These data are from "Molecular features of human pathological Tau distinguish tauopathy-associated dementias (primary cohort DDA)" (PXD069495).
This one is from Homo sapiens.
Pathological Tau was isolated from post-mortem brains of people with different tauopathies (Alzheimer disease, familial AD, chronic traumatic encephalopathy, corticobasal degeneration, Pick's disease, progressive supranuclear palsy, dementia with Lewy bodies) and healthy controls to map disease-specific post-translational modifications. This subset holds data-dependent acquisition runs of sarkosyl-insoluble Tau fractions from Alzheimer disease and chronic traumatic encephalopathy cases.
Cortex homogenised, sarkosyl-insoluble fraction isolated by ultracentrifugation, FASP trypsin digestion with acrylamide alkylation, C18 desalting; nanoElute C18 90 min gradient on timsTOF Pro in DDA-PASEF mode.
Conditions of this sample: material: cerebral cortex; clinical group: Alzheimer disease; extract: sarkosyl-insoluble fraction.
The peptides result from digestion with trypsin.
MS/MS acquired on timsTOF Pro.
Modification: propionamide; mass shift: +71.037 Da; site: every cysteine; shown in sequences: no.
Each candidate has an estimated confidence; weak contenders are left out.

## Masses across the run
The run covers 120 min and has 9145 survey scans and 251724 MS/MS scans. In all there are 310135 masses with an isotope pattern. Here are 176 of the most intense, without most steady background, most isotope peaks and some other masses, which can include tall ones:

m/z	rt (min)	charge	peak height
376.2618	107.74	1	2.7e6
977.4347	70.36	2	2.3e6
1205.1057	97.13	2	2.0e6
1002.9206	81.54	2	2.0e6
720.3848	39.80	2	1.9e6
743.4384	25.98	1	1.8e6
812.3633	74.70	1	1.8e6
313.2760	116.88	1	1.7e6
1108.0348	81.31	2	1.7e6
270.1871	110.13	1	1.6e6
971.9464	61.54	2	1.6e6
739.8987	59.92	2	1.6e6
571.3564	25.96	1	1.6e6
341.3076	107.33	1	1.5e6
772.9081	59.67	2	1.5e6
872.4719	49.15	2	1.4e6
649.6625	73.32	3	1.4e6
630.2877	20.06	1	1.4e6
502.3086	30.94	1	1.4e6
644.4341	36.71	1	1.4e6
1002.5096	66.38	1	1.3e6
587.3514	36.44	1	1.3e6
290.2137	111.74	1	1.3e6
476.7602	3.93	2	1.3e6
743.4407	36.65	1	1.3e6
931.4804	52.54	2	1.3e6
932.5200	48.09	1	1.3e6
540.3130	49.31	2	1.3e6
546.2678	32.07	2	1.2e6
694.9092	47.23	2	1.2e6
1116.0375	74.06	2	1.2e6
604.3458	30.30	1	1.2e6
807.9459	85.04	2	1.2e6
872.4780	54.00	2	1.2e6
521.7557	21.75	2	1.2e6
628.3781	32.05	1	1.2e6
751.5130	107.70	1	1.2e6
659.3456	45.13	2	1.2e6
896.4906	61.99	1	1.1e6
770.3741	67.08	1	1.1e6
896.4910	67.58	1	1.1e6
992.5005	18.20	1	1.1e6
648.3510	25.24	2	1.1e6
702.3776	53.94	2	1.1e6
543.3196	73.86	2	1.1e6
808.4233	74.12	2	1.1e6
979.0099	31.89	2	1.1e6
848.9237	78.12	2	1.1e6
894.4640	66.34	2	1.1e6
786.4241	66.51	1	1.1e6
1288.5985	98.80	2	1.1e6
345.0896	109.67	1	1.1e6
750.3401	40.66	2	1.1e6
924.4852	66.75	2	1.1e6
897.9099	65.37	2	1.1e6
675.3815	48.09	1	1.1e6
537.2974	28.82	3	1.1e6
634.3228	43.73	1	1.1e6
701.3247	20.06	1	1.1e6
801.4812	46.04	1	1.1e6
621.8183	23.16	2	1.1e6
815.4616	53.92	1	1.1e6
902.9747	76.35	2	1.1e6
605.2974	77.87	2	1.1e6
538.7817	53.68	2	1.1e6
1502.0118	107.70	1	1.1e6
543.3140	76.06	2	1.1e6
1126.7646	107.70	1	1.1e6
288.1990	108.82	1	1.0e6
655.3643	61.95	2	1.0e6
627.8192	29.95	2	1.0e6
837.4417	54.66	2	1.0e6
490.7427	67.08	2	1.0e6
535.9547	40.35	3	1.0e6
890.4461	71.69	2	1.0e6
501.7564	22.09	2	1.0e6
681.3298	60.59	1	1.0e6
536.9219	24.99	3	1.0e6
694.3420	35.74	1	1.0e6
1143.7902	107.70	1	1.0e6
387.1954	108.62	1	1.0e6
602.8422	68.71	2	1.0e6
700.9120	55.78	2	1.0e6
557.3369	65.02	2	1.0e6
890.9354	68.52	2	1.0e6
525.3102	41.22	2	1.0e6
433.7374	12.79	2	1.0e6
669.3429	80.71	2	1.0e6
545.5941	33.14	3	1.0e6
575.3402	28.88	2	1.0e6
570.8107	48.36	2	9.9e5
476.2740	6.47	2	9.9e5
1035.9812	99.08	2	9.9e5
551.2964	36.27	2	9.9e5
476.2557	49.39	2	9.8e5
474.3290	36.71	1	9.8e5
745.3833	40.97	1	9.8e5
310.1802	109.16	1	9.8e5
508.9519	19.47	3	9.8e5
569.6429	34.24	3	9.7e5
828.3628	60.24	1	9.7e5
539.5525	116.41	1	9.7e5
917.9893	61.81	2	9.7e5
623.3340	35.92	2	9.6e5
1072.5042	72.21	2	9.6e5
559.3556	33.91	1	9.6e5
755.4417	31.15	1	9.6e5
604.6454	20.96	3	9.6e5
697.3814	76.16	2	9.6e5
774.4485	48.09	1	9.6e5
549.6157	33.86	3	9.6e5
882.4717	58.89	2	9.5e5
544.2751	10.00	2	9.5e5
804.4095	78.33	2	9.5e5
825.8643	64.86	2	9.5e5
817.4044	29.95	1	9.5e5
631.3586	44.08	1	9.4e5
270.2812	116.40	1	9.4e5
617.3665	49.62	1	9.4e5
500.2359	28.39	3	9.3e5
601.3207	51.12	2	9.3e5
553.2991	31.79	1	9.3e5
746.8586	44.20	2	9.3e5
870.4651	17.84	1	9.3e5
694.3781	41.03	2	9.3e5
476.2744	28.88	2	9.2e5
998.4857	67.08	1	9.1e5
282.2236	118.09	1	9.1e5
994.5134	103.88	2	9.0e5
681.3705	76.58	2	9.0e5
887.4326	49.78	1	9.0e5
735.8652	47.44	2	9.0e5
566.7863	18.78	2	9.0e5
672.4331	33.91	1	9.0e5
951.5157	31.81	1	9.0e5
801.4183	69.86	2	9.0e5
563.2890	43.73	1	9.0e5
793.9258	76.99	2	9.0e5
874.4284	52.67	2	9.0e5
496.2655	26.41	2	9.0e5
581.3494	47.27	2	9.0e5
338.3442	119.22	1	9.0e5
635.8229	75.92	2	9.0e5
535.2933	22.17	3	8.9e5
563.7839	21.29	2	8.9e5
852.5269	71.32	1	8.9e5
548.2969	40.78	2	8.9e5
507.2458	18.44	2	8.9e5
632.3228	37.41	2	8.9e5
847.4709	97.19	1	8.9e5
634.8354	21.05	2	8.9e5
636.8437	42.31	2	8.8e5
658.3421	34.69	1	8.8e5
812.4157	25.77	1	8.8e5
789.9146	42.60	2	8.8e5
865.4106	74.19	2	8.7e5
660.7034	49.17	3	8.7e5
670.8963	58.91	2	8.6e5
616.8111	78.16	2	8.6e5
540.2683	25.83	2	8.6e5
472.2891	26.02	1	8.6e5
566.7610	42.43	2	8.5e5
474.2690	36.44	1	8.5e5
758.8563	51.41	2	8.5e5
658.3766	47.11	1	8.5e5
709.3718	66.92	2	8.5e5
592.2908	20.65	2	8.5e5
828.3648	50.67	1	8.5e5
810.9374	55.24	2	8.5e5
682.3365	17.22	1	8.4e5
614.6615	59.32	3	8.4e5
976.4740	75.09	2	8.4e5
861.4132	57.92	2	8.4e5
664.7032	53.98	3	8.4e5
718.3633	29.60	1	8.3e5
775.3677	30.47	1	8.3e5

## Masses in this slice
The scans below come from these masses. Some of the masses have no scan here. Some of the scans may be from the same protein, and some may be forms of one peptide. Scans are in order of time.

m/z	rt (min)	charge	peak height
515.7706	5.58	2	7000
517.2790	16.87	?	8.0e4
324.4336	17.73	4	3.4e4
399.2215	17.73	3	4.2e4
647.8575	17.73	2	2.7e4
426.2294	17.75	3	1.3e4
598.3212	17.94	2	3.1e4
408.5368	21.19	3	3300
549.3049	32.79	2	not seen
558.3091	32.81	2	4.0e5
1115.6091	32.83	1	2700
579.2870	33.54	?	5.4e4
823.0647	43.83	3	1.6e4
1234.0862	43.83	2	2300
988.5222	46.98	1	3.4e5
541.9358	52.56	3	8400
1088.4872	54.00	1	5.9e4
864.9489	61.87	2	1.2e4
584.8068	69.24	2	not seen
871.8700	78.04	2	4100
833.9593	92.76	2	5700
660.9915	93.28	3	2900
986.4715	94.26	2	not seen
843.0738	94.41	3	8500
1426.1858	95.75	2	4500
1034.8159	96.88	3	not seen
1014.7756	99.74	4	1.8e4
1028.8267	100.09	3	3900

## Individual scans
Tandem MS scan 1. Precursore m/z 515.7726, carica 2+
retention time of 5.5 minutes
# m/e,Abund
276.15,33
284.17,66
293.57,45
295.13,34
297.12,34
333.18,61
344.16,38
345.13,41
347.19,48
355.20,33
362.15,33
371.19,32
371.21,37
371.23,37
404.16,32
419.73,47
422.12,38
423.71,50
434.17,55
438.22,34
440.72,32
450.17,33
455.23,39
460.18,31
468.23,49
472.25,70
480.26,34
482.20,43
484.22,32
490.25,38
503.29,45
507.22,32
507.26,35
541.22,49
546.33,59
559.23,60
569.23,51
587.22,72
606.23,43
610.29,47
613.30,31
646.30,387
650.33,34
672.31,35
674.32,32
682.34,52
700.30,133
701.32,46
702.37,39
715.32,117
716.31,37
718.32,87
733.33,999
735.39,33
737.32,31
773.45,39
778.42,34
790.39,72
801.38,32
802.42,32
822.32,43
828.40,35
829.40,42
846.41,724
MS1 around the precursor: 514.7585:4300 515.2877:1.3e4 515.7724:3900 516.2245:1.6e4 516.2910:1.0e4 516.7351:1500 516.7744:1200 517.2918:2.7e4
Sequence: ALLSCTSHK
Assignment confidence: confident
Competing matches: none in contention
Interpreted peaks:
* 284.17 = y2
* 371.21 = y3
* 472.25 = y4
* 646.30 = y5
* 733.33 = y6
* 846.41 = y7
* 423.71 = y7²⁺
* 480.26 = y8²⁺
* 715.32 = y6-H2O
* 716.31 = y6-NH3
* 828.40 = y7-H2O
* 829.40 = y7-NH3
* 507.26 = precursor-NH3²⁺

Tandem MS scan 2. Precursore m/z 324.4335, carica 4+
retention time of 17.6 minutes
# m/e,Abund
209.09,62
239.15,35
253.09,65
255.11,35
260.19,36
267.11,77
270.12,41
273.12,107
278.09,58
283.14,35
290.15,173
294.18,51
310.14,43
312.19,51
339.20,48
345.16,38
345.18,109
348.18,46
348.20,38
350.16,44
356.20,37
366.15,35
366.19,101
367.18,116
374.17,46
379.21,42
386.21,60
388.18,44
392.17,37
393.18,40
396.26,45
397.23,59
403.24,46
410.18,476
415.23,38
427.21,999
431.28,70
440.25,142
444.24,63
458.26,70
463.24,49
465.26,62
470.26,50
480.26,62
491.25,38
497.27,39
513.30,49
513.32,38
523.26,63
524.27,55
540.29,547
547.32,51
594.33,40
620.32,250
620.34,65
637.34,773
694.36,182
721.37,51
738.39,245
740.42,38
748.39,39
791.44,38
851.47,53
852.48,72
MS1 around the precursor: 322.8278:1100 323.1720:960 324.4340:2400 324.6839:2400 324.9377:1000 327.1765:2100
Sequence: VTDKLTPIHDR
Assignment confidence: confident
Competing matches: none in contention
Interpreted peaks:
* 290.15 = y2
* 427.21 = y3
* 540.29 = y4
* 637.34 = y5
* 738.39 = y6
* 851.47 = y7
* 444.24 = b4
* 273.12 = y2-NH3
* 410.18 = y3-NH3
* 523.26 = y4-NH3
* 620.32 = y5-NH3
* 721.37 = y6-NH3
* 253.09 = int(HD)
* 294.18 = int(LTP-H2O)
* 312.19 = int(LTP)
* 345.18 = int(TDK)
* 348.20 = int(PIH)
* 458.26 = int(TDKL)

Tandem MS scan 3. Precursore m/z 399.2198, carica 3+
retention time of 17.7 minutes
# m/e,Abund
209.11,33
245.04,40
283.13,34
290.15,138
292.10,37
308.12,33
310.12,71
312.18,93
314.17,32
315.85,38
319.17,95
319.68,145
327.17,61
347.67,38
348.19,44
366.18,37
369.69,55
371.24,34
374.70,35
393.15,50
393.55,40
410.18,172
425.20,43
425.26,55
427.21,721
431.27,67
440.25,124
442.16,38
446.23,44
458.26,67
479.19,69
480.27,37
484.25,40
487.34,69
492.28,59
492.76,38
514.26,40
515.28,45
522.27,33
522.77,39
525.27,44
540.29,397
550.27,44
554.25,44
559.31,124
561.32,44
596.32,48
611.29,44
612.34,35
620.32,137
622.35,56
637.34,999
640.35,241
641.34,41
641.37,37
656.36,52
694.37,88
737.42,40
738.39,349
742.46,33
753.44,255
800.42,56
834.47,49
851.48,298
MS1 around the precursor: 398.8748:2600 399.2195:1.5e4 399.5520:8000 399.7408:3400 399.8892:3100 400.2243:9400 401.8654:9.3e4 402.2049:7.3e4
Relative to scan 2, the neutral mass is about 99.07 Da lighter. The two peak together, so the shorter may have broken off the longer in the ion source. Shared peaks include scan 2's y2, y3, y4, y5, y6 and y7.
Sequence: TDKLTPIHDR
Assignment confidence: confident
Competing matches: none in contention
Interpreted peaks:
* 290.15 = y2
* 427.21 = y3
* 540.29 = y4
* 637.34 = y5
* 319.17 = y5²⁺
* 738.39 = y6
* 369.69 = y6²⁺
* 851.48 = y7
* 458.26 = b4
* 559.31 = b5
* 656.36 = b6
* 410.18 = y3-NH3
* 522.27 = y4-H2O
* 620.32 = y5-NH3
* 327.17 = b3-H2O
* 440.25 = b4-H2O
* 319.68 = b6-H2O²⁺
* 393.55 = precursor-NH3³⁺
* 366.18 = int(IHD)

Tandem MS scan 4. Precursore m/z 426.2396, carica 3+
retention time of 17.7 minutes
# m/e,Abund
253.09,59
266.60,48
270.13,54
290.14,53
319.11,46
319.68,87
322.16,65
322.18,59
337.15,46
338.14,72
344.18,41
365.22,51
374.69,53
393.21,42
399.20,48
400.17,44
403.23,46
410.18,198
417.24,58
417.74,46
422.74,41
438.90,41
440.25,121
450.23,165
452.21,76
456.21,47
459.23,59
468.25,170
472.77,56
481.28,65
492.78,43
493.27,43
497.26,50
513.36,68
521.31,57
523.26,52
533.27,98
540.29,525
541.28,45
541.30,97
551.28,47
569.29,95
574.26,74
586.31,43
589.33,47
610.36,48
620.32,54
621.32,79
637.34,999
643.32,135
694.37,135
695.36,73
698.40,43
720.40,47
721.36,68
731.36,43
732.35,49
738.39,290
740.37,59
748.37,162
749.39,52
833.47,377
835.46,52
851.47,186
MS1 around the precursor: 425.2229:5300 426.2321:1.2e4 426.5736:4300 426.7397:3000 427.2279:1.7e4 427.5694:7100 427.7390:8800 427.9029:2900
Sequence: no peptide assigned

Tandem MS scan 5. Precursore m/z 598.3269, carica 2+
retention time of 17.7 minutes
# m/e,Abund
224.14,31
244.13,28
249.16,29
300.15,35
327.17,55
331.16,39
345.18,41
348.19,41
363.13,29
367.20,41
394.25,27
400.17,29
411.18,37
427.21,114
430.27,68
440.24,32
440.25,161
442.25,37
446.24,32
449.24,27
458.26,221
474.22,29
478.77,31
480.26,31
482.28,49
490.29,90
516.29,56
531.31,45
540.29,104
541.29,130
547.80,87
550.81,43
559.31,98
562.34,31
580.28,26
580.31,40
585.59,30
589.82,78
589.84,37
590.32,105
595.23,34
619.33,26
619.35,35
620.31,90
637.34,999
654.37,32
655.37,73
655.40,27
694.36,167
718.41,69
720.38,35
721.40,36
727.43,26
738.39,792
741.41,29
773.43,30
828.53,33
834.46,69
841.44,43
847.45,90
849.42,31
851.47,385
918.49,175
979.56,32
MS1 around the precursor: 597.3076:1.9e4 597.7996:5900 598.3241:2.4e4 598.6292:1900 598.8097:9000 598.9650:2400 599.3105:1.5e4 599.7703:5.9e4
The same neutral mass as scan 3, in a different charge state and at about the same time. Recurring here: that scan's b4, b5, y3, y4, y5, y6 and y7.
Sequence: TDKLTPIHDR
Assignment confidence: confident
Competing matches: none in contention
Interpreted peaks:
* 427.21 = y3
* 540.29 = y4
* 637.34 = y5
* 738.39 = y6
* 851.47 = y7
* 979.56 = y8
* 490.29 = y8²⁺
* 547.80 = y9²⁺
* 345.18 = b3
* 458.26 = b4
* 559.31 = b5
* 619.33 = y5-H2O
* 620.31 = y5-NH3
* 720.38 = y6-H2O
* 834.46 = y7-NH3
* 327.17 = b3-H2O
* 440.25 = b4-H2O
* 430.27 = a4
* 531.31 = a5
* 589.82 = precursor-NH3²⁺
* 244.13 = int(DK)

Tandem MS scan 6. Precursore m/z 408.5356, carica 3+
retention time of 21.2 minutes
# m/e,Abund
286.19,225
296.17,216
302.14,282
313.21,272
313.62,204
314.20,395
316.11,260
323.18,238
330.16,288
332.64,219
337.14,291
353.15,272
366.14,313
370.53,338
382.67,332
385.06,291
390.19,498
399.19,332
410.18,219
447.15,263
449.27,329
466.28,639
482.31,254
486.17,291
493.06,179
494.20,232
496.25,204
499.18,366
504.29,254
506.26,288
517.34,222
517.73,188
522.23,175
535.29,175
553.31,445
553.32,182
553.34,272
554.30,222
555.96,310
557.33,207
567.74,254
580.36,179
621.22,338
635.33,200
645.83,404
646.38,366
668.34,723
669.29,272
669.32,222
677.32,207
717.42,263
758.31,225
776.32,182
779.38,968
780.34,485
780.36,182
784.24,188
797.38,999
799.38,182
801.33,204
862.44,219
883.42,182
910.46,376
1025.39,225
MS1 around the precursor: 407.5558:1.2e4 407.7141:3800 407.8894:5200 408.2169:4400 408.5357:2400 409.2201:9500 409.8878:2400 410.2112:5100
Sequence: DPTIEDSYRK
Assignment confidence: confident
Competing matches: none in contention
Interpreted peaks:
* 466.28 = y3
* 553.31 = y4
* 668.34 = y5
* 797.38 = y6
* 399.19 = y6²⁺
* 910.46 = y7
* 506.26 = y8²⁺
* 758.31 = b7
* 286.19 = y2-NH3
* 535.29 = y4-H2O
* 779.38 = y6-H2O
* 780.34 = y6-NH3
* 390.19 = y6-H2O²⁺
* 522.23 = int(DSYR)

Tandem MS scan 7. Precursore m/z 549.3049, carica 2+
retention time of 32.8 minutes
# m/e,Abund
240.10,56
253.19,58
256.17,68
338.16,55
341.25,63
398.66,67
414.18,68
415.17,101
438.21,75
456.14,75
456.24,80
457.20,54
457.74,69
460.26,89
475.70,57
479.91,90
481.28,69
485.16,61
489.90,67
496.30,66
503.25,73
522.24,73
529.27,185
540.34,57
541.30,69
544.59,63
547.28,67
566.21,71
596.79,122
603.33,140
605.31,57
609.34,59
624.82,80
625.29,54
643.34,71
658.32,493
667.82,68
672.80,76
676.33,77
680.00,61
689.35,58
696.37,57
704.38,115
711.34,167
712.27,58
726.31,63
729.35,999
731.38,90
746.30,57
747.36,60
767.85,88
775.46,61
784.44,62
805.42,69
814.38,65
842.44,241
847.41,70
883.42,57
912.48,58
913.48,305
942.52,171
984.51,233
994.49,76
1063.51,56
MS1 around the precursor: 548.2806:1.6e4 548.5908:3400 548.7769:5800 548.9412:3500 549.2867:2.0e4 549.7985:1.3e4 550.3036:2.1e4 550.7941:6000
Sequence: no reliable match

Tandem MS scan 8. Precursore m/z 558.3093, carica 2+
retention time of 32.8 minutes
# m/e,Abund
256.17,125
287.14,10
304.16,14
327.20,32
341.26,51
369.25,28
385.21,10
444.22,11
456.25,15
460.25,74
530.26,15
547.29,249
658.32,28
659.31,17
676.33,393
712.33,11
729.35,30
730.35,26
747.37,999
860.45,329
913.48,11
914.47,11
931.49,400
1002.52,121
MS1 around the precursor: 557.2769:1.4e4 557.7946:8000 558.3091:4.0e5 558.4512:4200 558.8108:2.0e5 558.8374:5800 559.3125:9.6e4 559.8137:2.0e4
Sequence: LAAIAESGVER
Assignment confidence: confident
Competing matches: none in contention
Interpreted peaks:
* 304.16 = y2
* 460.25 = y4
* 547.29 = y5
* 676.33 = y6
* 747.37 = y7
* 860.45 = y8
* 931.49 = y9
* 1002.52 = y10
* 256.17 = b3
* 369.25 = b4
* 287.14 = y2-NH3
* 530.26 = y5-NH3
* 658.32 = y6-H2O
* 729.35 = y7-H2O
* 913.48 = y9-H2O
* 914.47 = y9-NH3
* 341.26 = a4
* 327.20 = int(AAIA)
* 385.21 = int(AIAE)

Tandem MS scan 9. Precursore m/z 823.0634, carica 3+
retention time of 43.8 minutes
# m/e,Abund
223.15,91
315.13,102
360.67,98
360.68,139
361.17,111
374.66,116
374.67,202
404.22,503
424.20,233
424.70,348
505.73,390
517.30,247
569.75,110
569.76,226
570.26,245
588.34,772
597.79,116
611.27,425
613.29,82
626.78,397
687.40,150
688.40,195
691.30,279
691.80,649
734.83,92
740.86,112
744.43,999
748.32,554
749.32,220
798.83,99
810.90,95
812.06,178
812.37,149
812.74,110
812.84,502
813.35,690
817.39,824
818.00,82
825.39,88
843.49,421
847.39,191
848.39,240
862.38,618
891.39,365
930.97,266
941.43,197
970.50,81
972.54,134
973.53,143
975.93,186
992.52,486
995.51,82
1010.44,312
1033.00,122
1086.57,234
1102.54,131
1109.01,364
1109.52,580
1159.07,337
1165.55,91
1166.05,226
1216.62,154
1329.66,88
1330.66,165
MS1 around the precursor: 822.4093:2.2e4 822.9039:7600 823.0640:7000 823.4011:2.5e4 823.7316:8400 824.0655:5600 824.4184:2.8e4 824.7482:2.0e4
Sequence: HIDCAHVYQNENEVGVAIQEK
Assignment confidence: confident
Competing matches: none in contention
Interpreted peaks:
* 404.22 = y3
* 517.30 = y4
* 588.34 = y5
* 687.40 = y6
* 744.43 = y7
* 843.49 = y8
* 972.54 = y9
* 1086.57 = y10
* 1329.66 = y12
* 810.90 = y14²⁺
* 1109.01 = y19²⁺
* 1165.55 = y20²⁺
* 611.27 = b5
* 748.32 = b6
* 374.66 = b6²⁺
* 847.39 = b7
* 424.20 = b7²⁺
* 1010.44 = b8
* 505.73 = b8²⁺
* 569.76 = b9²⁺
* 626.78 = b10²⁺
* 691.30 = b11²⁺
* 812.84 = b13²⁺
* 862.38 = b14²⁺
* 975.93 = b17²⁺
* 223.15 = a2
* 817.39 = precursor-NH3³⁺
* 813.35 = b13²⁺+i
* 1109.52 = y19²⁺+i
* 1166.05 = y20²⁺+i

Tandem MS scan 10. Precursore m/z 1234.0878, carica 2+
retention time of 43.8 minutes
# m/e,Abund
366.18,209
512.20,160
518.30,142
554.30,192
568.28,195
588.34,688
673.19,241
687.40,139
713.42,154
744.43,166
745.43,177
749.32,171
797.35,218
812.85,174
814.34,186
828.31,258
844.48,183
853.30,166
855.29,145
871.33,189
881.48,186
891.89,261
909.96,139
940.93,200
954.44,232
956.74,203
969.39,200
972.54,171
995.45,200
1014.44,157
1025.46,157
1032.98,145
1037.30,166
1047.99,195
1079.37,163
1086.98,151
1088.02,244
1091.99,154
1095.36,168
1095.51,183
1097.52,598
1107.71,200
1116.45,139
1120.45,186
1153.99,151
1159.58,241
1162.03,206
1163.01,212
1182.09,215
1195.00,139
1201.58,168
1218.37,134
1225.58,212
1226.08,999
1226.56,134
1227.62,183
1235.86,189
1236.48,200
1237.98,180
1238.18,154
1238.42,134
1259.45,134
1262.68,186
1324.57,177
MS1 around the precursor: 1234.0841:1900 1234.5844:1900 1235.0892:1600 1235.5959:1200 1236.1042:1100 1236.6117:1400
Same neutral mass as scan 9, in a different charge state and at about the same time. Shared peaks include that scan's b13²⁺, y5, y6, y7 and y9.
Sequence: HIDCAHVYQNENEVGVAIQEK
Assignment confidence: fairly confident
Competing matches: none in contention
Interpreted peaks:
* 588.34 = y5
* 687.40 = y6
* 744.43 = y7
* 972.54 = y9
* 366.18 = b3
* 812.85 = b13²⁺
* 1225.58 = precursor-NH3²⁺

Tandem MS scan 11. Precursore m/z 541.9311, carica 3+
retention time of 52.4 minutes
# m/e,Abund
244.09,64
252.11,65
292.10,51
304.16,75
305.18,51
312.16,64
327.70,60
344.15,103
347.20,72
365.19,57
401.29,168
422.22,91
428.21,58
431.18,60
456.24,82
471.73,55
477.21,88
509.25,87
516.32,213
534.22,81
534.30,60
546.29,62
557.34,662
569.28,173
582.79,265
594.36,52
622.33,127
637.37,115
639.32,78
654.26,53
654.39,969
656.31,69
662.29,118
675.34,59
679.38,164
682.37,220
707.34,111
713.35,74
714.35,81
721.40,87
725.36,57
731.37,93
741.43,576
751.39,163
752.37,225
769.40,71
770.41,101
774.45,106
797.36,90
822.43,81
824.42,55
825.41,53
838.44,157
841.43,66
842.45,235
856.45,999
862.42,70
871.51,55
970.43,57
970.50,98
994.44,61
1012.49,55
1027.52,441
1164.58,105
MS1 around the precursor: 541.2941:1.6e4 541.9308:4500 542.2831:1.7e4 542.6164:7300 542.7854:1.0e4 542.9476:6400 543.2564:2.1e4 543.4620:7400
Sequence: CGDIHGQYYDLLR
Assignment confidence: confident
Competing matches: none in contention
Interpreted peaks:
* 401.29 = y3
* 516.32 = y4
* 679.38 = y5
* 842.45 = y6
* 970.50 = y7
* 1027.52 = y8
* 1164.58 = y9
* 582.79 = y9²⁺
* 725.36 = y12²⁺
* 654.26 = b6
* 824.42 = y6-H2O
* 825.41 = y6-NH3

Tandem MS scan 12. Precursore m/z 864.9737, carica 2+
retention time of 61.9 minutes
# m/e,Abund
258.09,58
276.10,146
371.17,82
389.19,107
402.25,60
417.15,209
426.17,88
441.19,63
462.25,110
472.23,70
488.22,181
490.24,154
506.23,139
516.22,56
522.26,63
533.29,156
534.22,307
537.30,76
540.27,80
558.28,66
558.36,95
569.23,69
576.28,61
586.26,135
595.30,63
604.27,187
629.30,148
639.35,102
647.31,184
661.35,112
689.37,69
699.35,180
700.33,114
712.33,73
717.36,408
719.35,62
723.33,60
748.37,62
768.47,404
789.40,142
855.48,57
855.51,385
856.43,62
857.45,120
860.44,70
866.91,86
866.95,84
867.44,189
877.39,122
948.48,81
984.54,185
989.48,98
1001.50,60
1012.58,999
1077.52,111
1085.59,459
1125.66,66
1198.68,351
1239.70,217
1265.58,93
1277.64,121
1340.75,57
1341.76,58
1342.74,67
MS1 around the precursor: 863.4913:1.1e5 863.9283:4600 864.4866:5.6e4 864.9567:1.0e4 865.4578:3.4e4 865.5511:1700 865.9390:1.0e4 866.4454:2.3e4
Sequence: CTLTNIPQTQALLNK
Assignment confidence: fairly confident
Competing matches: none in contention
Interpreted peaks:
* 558.36 = y5
* 1012.58 = y9
* 1125.66 = y10
* 1239.70 = y11
* 1340.75 = y12
* 276.10 = b2
* 389.19 = b3
* 490.24 = b4
* 604.27 = b5
* 717.36 = b6
* 258.09 = b2-H2O
* 371.17 = b3-H2O
* 472.23 = b4-H2O
* 586.26 = b5-H2O
* 699.35 = b6-H2O
* 700.33 = b6-NH3
* 576.28 = a5
* 639.35 = int(PQTQAL)
* 1341.76 = y12+i

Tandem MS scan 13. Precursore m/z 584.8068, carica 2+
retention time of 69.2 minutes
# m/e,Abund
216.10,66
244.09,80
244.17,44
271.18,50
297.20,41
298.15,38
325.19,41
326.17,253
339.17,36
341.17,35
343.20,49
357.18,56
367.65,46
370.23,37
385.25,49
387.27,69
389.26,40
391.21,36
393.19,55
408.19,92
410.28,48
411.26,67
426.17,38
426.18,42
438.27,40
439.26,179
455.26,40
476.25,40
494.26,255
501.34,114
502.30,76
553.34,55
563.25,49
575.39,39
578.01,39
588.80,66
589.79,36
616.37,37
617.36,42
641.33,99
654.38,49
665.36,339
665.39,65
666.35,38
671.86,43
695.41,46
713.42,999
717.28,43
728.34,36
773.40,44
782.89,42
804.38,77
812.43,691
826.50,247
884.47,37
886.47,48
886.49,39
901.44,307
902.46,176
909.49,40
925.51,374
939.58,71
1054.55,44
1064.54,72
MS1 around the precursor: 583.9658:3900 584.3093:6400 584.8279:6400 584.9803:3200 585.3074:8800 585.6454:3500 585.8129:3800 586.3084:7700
Sequence: NEIFYDLVR
Assignment confidence: confident
Competing matches: none in contention
Interpreted peaks:
* 387.27 = y3
* 502.30 = y4
* 665.36 = y5
* 812.43 = y6
* 925.51 = y7
* 1054.55 = y8
* 244.09 = b2
* 357.18 = b3
* 339.17 = b3-H2O
* 216.10 = a2
* 426.17 = int(FYD)

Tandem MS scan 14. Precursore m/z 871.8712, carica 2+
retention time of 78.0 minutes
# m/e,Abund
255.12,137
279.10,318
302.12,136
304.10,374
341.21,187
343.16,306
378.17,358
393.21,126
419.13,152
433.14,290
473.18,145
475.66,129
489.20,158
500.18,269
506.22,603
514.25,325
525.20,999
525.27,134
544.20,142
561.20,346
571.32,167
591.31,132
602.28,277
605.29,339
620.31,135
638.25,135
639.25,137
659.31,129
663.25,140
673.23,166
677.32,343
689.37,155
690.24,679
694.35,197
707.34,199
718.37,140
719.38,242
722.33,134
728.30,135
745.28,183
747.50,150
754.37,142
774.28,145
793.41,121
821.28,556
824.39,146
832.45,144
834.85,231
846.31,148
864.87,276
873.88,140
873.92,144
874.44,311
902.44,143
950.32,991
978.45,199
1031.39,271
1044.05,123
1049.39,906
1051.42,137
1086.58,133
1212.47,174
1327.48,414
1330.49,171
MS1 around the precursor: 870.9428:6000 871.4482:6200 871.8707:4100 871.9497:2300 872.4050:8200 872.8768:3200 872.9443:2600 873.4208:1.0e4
Sequence: CEEQEMEVYDLNIG
Assignment confidence: confident
Competing matches: none in contention
Interpreted peaks:
* 694.35 = y6
* 793.41 = y7
* 304.10 = b2
* 433.14 = b3
* 561.20 = b4
* 690.24 = b5
* 821.28 = b6
* 950.32 = b7
* 1049.39 = b8
* 1212.47 = b9
* 1327.48 = b10
* 514.25 = y5-NH3
* 677.32 = y6-NH3
* 1031.39 = b8-H2O
* 343.16 = int(DLN)
* 378.17 = int(VYD)
* 489.20 = int(EMEV)
* 506.22 = int(YDLN)

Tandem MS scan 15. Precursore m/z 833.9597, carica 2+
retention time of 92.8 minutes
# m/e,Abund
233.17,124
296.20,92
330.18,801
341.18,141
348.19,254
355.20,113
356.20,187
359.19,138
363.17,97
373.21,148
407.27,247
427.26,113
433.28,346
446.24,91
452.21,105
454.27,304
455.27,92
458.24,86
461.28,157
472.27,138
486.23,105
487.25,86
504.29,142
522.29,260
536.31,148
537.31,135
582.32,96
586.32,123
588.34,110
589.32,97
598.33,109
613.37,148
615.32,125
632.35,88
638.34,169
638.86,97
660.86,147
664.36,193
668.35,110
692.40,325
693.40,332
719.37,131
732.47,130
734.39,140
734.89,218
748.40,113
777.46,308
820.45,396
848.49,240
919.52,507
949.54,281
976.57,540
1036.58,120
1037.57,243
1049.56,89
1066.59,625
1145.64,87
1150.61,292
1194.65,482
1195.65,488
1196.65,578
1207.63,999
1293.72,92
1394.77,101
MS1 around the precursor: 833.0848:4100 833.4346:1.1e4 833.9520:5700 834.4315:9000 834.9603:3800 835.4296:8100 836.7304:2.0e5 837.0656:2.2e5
Sequence: SALTVQFVQGIFVEK isolated at M+1
Assignment confidence: fairly confident
Competing matches: none in contention
Interpreted peaks:
* 522.29 = y4
* 692.40 = y6
* 820.45 = y7
* 919.52 = y8
* 1066.59 = y9
* 1194.65 = y10
* 1293.72 = y11
* 1394.77 = y12
* 373.21 = b4
* 472.27 = b5
* 504.29 = y4-H2O
* 1049.56 = y9-NH3
* 589.32 = y10-NH3²⁺
* 638.86 = y11-NH3²⁺
* 355.20 = b4-H2O
* 454.27 = b5-H2O
* 582.32 = b6-H2O
* 446.24 = int(QGIF)
* 693.40 = y6+i
* 1195.65 = y10+i
* 1196.65 = y10+2i

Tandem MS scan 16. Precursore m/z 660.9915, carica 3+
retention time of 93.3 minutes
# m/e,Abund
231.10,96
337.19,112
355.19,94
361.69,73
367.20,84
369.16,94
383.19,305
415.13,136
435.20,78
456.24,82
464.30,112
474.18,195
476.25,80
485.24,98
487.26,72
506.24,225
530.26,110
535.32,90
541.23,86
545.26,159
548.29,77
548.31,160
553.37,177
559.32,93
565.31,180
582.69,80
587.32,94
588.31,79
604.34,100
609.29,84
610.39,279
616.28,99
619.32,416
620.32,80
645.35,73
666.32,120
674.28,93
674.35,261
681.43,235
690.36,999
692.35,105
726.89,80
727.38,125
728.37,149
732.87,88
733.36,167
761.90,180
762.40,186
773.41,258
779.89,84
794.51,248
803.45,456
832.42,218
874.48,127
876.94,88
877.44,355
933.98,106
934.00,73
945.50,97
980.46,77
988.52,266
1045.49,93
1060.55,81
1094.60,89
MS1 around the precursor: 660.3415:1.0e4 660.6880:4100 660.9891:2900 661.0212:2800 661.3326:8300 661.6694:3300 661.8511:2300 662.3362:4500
Sequence: EECLQFTANALALAMER
Assignment confidence: confident
Competing matches: none in contention
Interpreted peaks:
* 435.20 = y3
* 506.24 = y4
* 619.32 = y5
* 690.36 = y6
* 803.45 = y7
* 874.48 = y8
* 988.52 = y9
* 674.28 = b5
* 415.13 = b3-H2O
* 231.10 = a2

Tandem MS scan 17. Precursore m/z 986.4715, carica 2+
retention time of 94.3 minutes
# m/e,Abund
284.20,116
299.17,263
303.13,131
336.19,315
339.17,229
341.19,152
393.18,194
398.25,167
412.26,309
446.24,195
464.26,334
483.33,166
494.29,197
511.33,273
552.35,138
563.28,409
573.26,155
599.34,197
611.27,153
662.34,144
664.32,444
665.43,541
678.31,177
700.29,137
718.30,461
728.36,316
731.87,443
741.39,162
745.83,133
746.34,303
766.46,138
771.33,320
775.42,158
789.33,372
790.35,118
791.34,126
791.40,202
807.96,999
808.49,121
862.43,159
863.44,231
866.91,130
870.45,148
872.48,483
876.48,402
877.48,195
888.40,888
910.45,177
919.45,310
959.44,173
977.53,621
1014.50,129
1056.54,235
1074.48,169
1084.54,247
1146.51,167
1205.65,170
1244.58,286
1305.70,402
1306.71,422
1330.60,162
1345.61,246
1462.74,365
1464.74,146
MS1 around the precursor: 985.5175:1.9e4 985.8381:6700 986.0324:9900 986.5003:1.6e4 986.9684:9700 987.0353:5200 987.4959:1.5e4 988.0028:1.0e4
Sequence: SGSAADTQAVADAVTYQLGF
Assignment confidence: confident
Competing matches: none in contention
Interpreted peaks:
* 336.19 = y3
* 728.36 = y6
* 1084.54 = y10
* 303.13 = b4
* 718.30 = b8
* 789.33 = b9
* 888.40 = b10
* 959.44 = b11
* 1074.48 = b12
* 1244.58 = b14
* 1345.61 = b15
* 446.24 = y4-H2O
* 700.29 = b8-H2O
* 771.33 = b9-H2O
* 299.17 = int(QAV)

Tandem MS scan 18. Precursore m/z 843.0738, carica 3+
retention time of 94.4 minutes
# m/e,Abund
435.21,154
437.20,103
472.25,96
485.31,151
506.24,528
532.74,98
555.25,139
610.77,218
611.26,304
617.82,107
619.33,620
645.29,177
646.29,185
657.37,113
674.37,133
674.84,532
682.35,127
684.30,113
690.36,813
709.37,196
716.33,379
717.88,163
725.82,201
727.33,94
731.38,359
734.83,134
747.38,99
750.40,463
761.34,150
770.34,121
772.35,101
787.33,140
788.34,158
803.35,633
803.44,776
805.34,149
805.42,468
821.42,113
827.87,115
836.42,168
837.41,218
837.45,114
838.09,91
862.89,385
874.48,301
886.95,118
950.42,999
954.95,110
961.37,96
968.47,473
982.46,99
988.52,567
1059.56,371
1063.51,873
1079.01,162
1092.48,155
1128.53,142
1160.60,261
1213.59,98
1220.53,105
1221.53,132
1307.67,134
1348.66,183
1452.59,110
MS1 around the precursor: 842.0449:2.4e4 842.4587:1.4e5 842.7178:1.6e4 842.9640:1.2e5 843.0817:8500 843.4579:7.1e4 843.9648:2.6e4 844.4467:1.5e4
Against scan 16, the neutral mass is about 546.25 Da heavier. Shared peaks include scan 16's y4, y5, y6, y7, y8 and y9. Moved by the same mass: scan 16's b5 to 1220.53 (b10 here).
Sequence: EGMTKEECLQFTANALALAMER
Assignment confidence: confident
Competing matches: none in contention
Interpreted peaks:
* 506.24 = y4
* 619.33 = y5
* 690.36 = y6
* 803.44 = y7
* 874.48 = y8
* 988.52 = y9
* 1059.56 = y10
* 1160.60 = y11
* 1307.67 = y12
* 805.34 = b7
* 1092.48 = b9
* 1220.53 = b10
* 610.77 = b10²⁺
* 684.30 = b11²⁺
* 734.83 = b12²⁺
* 770.34 = b13²⁺
* 862.89 = b15²⁺
* 954.95 = b17²⁺
* 709.37 = y13-H2O²⁺
* 982.46 = y17-NH3²⁺
* 787.33 = b7-H2O
* 961.37 = b8-H2O
* 725.82 = b12-H2O²⁺
* 761.34 = b13-H2O²⁺
* 837.41 = precursor-NH3³⁺
* 611.26 = b10²⁺+i
* 1221.53 = b10+i
Likely also present: VGLVEWHPTTNNILFSAGYDYK, 3+, precursor 842.09. Ions: y6 716.33, y8 950.42, y9 1063.51, b12 1348.66

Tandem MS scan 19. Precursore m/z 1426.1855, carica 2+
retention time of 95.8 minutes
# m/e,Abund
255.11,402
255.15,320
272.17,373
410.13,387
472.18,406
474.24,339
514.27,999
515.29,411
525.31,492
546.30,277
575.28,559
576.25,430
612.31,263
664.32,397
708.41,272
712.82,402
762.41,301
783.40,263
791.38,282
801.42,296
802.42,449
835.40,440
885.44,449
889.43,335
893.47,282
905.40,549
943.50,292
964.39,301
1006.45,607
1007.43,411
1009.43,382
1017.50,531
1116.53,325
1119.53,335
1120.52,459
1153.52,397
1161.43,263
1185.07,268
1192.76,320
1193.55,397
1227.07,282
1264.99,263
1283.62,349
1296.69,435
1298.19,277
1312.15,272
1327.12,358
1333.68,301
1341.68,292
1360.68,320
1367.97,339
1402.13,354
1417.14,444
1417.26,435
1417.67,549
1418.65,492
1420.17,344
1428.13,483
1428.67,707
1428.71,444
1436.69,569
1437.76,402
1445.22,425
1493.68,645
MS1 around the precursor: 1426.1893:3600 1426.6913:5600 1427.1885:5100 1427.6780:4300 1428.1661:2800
Sequence: TPVVQEFESVELSCIITDSQTSDPR
Assignment confidence: fairly confident
Competing matches: none in contention
Interpreted peaks:
* 272.17 = y2
* 474.24 = y4
* 575.28 = y5
* 905.40 = y8
* 1006.45 = y9
* 1119.53 = y10
* 1493.68 = y13
* 1327.12 = y23²⁺
* 525.31 = b5
* 801.42 = b7
* 1017.50 = b9
* 255.15 = y2-NH3
* 783.40 = b7-H2O
* 1341.68 = b12-NH3
* 1428.67 = b13-NH3
* 1417.67 = precursor-NH3²⁺
* 1120.52 = y10+i

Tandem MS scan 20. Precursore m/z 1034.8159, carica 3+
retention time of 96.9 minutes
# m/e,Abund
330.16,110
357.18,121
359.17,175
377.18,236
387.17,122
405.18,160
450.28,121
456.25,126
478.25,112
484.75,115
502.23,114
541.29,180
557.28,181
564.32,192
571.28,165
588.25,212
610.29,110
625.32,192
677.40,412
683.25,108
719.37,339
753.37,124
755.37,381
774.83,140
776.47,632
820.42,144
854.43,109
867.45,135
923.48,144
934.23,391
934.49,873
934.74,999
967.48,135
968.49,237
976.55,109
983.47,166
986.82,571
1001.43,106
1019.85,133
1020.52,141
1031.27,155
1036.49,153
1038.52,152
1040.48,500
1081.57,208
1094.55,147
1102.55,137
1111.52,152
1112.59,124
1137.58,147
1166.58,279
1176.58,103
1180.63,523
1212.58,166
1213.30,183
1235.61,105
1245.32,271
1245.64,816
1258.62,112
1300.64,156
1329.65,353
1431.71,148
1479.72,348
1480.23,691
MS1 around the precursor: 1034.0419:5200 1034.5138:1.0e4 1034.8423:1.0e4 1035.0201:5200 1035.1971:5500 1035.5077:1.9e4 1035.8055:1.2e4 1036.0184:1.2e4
Sequence: QVEVDCQQCMLEILDTAGTEQFTAMR isolated at M+1
Assignment confidence: fairly confident
Competing matches: none in contention
Interpreted peaks:
* 478.25 = y4
* 625.32 = y5
* 753.37 = y6
* 983.47 = y8
* 1040.48 = y9
* 1111.52 = y10
* 1212.58 = y11
* 357.18 = b3
* 456.25 = b4
* 571.28 = b5
* 1001.43 = b8

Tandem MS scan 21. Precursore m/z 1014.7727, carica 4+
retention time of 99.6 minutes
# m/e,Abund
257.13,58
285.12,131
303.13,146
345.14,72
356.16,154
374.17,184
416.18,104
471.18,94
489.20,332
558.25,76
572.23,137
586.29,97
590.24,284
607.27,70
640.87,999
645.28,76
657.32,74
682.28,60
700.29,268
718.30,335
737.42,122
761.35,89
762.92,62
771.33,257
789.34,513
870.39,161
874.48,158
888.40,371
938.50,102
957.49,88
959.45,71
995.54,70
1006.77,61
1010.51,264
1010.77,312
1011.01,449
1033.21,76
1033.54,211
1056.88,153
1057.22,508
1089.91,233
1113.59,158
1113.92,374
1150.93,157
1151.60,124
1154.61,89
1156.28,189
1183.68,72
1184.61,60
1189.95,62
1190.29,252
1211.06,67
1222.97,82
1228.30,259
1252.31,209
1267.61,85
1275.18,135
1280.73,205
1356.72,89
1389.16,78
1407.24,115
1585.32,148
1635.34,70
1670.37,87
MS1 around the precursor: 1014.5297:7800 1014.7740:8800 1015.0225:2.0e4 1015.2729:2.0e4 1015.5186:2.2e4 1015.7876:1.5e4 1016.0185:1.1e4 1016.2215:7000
Relative to scan 17, this peptide measures about 2084.13 Da heavier. Shared peaks include that scan's b4, b8, b9, b10 and b11.
Sequence: SGSAADTQAVADAVTYQLGFHSIELNEPPLVHTAASLFK
Assignment confidence: fairly confident
Competing matches: none in contention
Interpreted peaks:
* 737.42 = y7
* 874.48 = y8
* 1183.68 = y11
* 1280.73 = y12
* 640.87 = y12²⁺
* 1033.21 = y28³⁺
* 1056.88 = y29³⁺
* 1089.91 = y30³⁺
* 1113.59 = y31³⁺
* 1156.28 = y32³⁺
* 1189.95 = y33³⁺
* 1228.30 = y34³⁺
* 303.13 = b4
* 374.17 = b5
* 489.20 = b6
* 590.24 = b7
* 718.30 = b8
* 789.34 = b9
* 888.40 = b10
* 959.45 = b11
* 285.12 = b4-H2O
* 356.16 = b5-H2O
* 471.18 = b6-H2O
* 572.23 = b7-H2O
* 700.29 = b8-H2O
* 771.33 = b9-H2O
* 870.39 = b10-H2O
* 761.35 = a9
* 1010.51 = precursor-NH3⁴⁺
* 345.14 = int(DTQ)
* 416.18 = int(ADTQ)
* 1010.77 = precursor-NH3⁴⁺+i
* 1011.01 = precursor-NH3⁴⁺+2i
* 1057.22 = y29³⁺+i
* 1113.92 = y31³⁺+i
* 1190.29 = y33³⁺+i

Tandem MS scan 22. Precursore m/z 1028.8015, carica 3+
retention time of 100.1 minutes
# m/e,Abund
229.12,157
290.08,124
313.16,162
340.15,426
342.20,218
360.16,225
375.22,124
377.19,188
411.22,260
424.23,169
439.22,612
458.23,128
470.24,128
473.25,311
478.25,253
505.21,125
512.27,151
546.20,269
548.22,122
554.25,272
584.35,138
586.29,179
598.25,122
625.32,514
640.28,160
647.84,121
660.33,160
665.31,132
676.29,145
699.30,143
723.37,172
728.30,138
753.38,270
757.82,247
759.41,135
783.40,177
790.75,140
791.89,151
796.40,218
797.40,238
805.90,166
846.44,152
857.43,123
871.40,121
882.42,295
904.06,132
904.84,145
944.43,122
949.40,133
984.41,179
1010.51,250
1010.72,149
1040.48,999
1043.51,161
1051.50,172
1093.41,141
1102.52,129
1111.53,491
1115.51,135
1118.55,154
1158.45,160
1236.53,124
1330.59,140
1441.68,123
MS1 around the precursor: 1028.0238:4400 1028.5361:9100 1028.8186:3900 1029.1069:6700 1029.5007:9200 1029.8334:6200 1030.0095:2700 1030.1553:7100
Sequence: (pyro)-QVEVDCQQCMLEILDTAGTEQFTAMR
Assignment confidence: fairly confident
Competing matches: none in contention
Interpreted peaks:
* 478.25 = y4
* 625.32 = y5
* 313.16 = y5²⁺
* 753.38 = y6
* 377.19 = y6²⁺
* 882.42 = y7
* 1040.48 = y9
* 1111.53 = y10
* 340.15 = b3
* 439.22 = b4
* 554.25 = b5
* 728.30 = b6
* 984.41 = b8
* 1158.45 = b9
* 342.20 = int(ILD)
* 546.20 = int(DCQQ)
* 548.22 = int(CMLE)

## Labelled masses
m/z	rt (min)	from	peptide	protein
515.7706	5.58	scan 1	ALLSCTSHK	AKR1B1
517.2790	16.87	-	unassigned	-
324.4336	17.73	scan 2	VTDKLTPIHDR	PSMB6
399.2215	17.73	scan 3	TDKLTPIHDR	PSMB6
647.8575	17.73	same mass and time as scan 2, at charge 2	VTDKLTPIHDR	PSMB6
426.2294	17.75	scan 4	unassigned	-
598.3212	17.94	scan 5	TDKLTPIHDR	PSMB6
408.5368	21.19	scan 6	DPTIEDSYRK	RAP1A (or a close relative)
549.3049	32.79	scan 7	unassigned	-
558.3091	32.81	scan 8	LAAIAESGVER	PSMB6
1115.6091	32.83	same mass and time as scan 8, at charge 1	LAAIAESGVER	PSMB6
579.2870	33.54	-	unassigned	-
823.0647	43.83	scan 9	HIDCAHVYQNENEVGVAIQEK	AKR1B1
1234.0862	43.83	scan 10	HIDCAHVYQNENEVGVAIQEK	AKR1B1
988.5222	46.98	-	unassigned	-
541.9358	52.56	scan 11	CGDIHGQYYDLLR	PPP1CC (or a close relative)
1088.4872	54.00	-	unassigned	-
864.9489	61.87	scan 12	CTLTNIPQTQALLNK	SEC24B
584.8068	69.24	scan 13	NEIFYDLVR	RAP1A (or a close relative)
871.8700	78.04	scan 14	CEEQEMEVYDLNIG	JAM3
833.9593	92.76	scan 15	SALTVQFVQGIFVEK isolated at M+1	RAP1A (or a close relative)
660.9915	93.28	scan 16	EECLQFTANALALAMER	PSMB6
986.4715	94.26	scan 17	SGSAADTQAVADAVTYQLGF	PSMB6
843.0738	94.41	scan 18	EGMTKEECLQFTANALALAMER	PSMB6
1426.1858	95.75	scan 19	TPVVQEFESVELSCIITDSQTSDPR	JAM3
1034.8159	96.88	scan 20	QVEVDCQQCMLEILDTAGTEQFTAMR isolated at M+1	RAP1A
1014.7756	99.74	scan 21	SGSAADTQAVADAVTYQLGFHSIELNEPPLVHTAASLFK	PSMB6
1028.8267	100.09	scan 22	(pyro)-QVEVDCQQCMLEILDTAGTEQFTAMR	RAP1A

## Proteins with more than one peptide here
- Scans 1, 9 and 10: 2 peptides of Aldo-keto reductase family 1 member B1 (AKR1B1, P15121). These scans cover residues 42-62 and 300-308 of its 316 residues.
- Scans 2, 3, 5, 8, 16, 17, 18 and 21: 7 peptides of Proteasome subunit beta type-6 (PSMB6, P28072). These scans cover residues 64-74, 80-118, 179-200 and 210-220 of its 239 residues.
- Scans 6, 13, 15, 20 and 22: 4 peptides of Ras-related protein Rap-1A (RAP1A, P62834). These scans cover residues 17-31, 33-68 and 155-163 of its 184 residues. 3 of the peptides could also come from a close relative.
- Scans 14 and 19: 2 peptides of Junctional adhesion molecule C (JAM3, Q9BX67). These scans cover residues 40-64 and 230-243 of its 310 residues.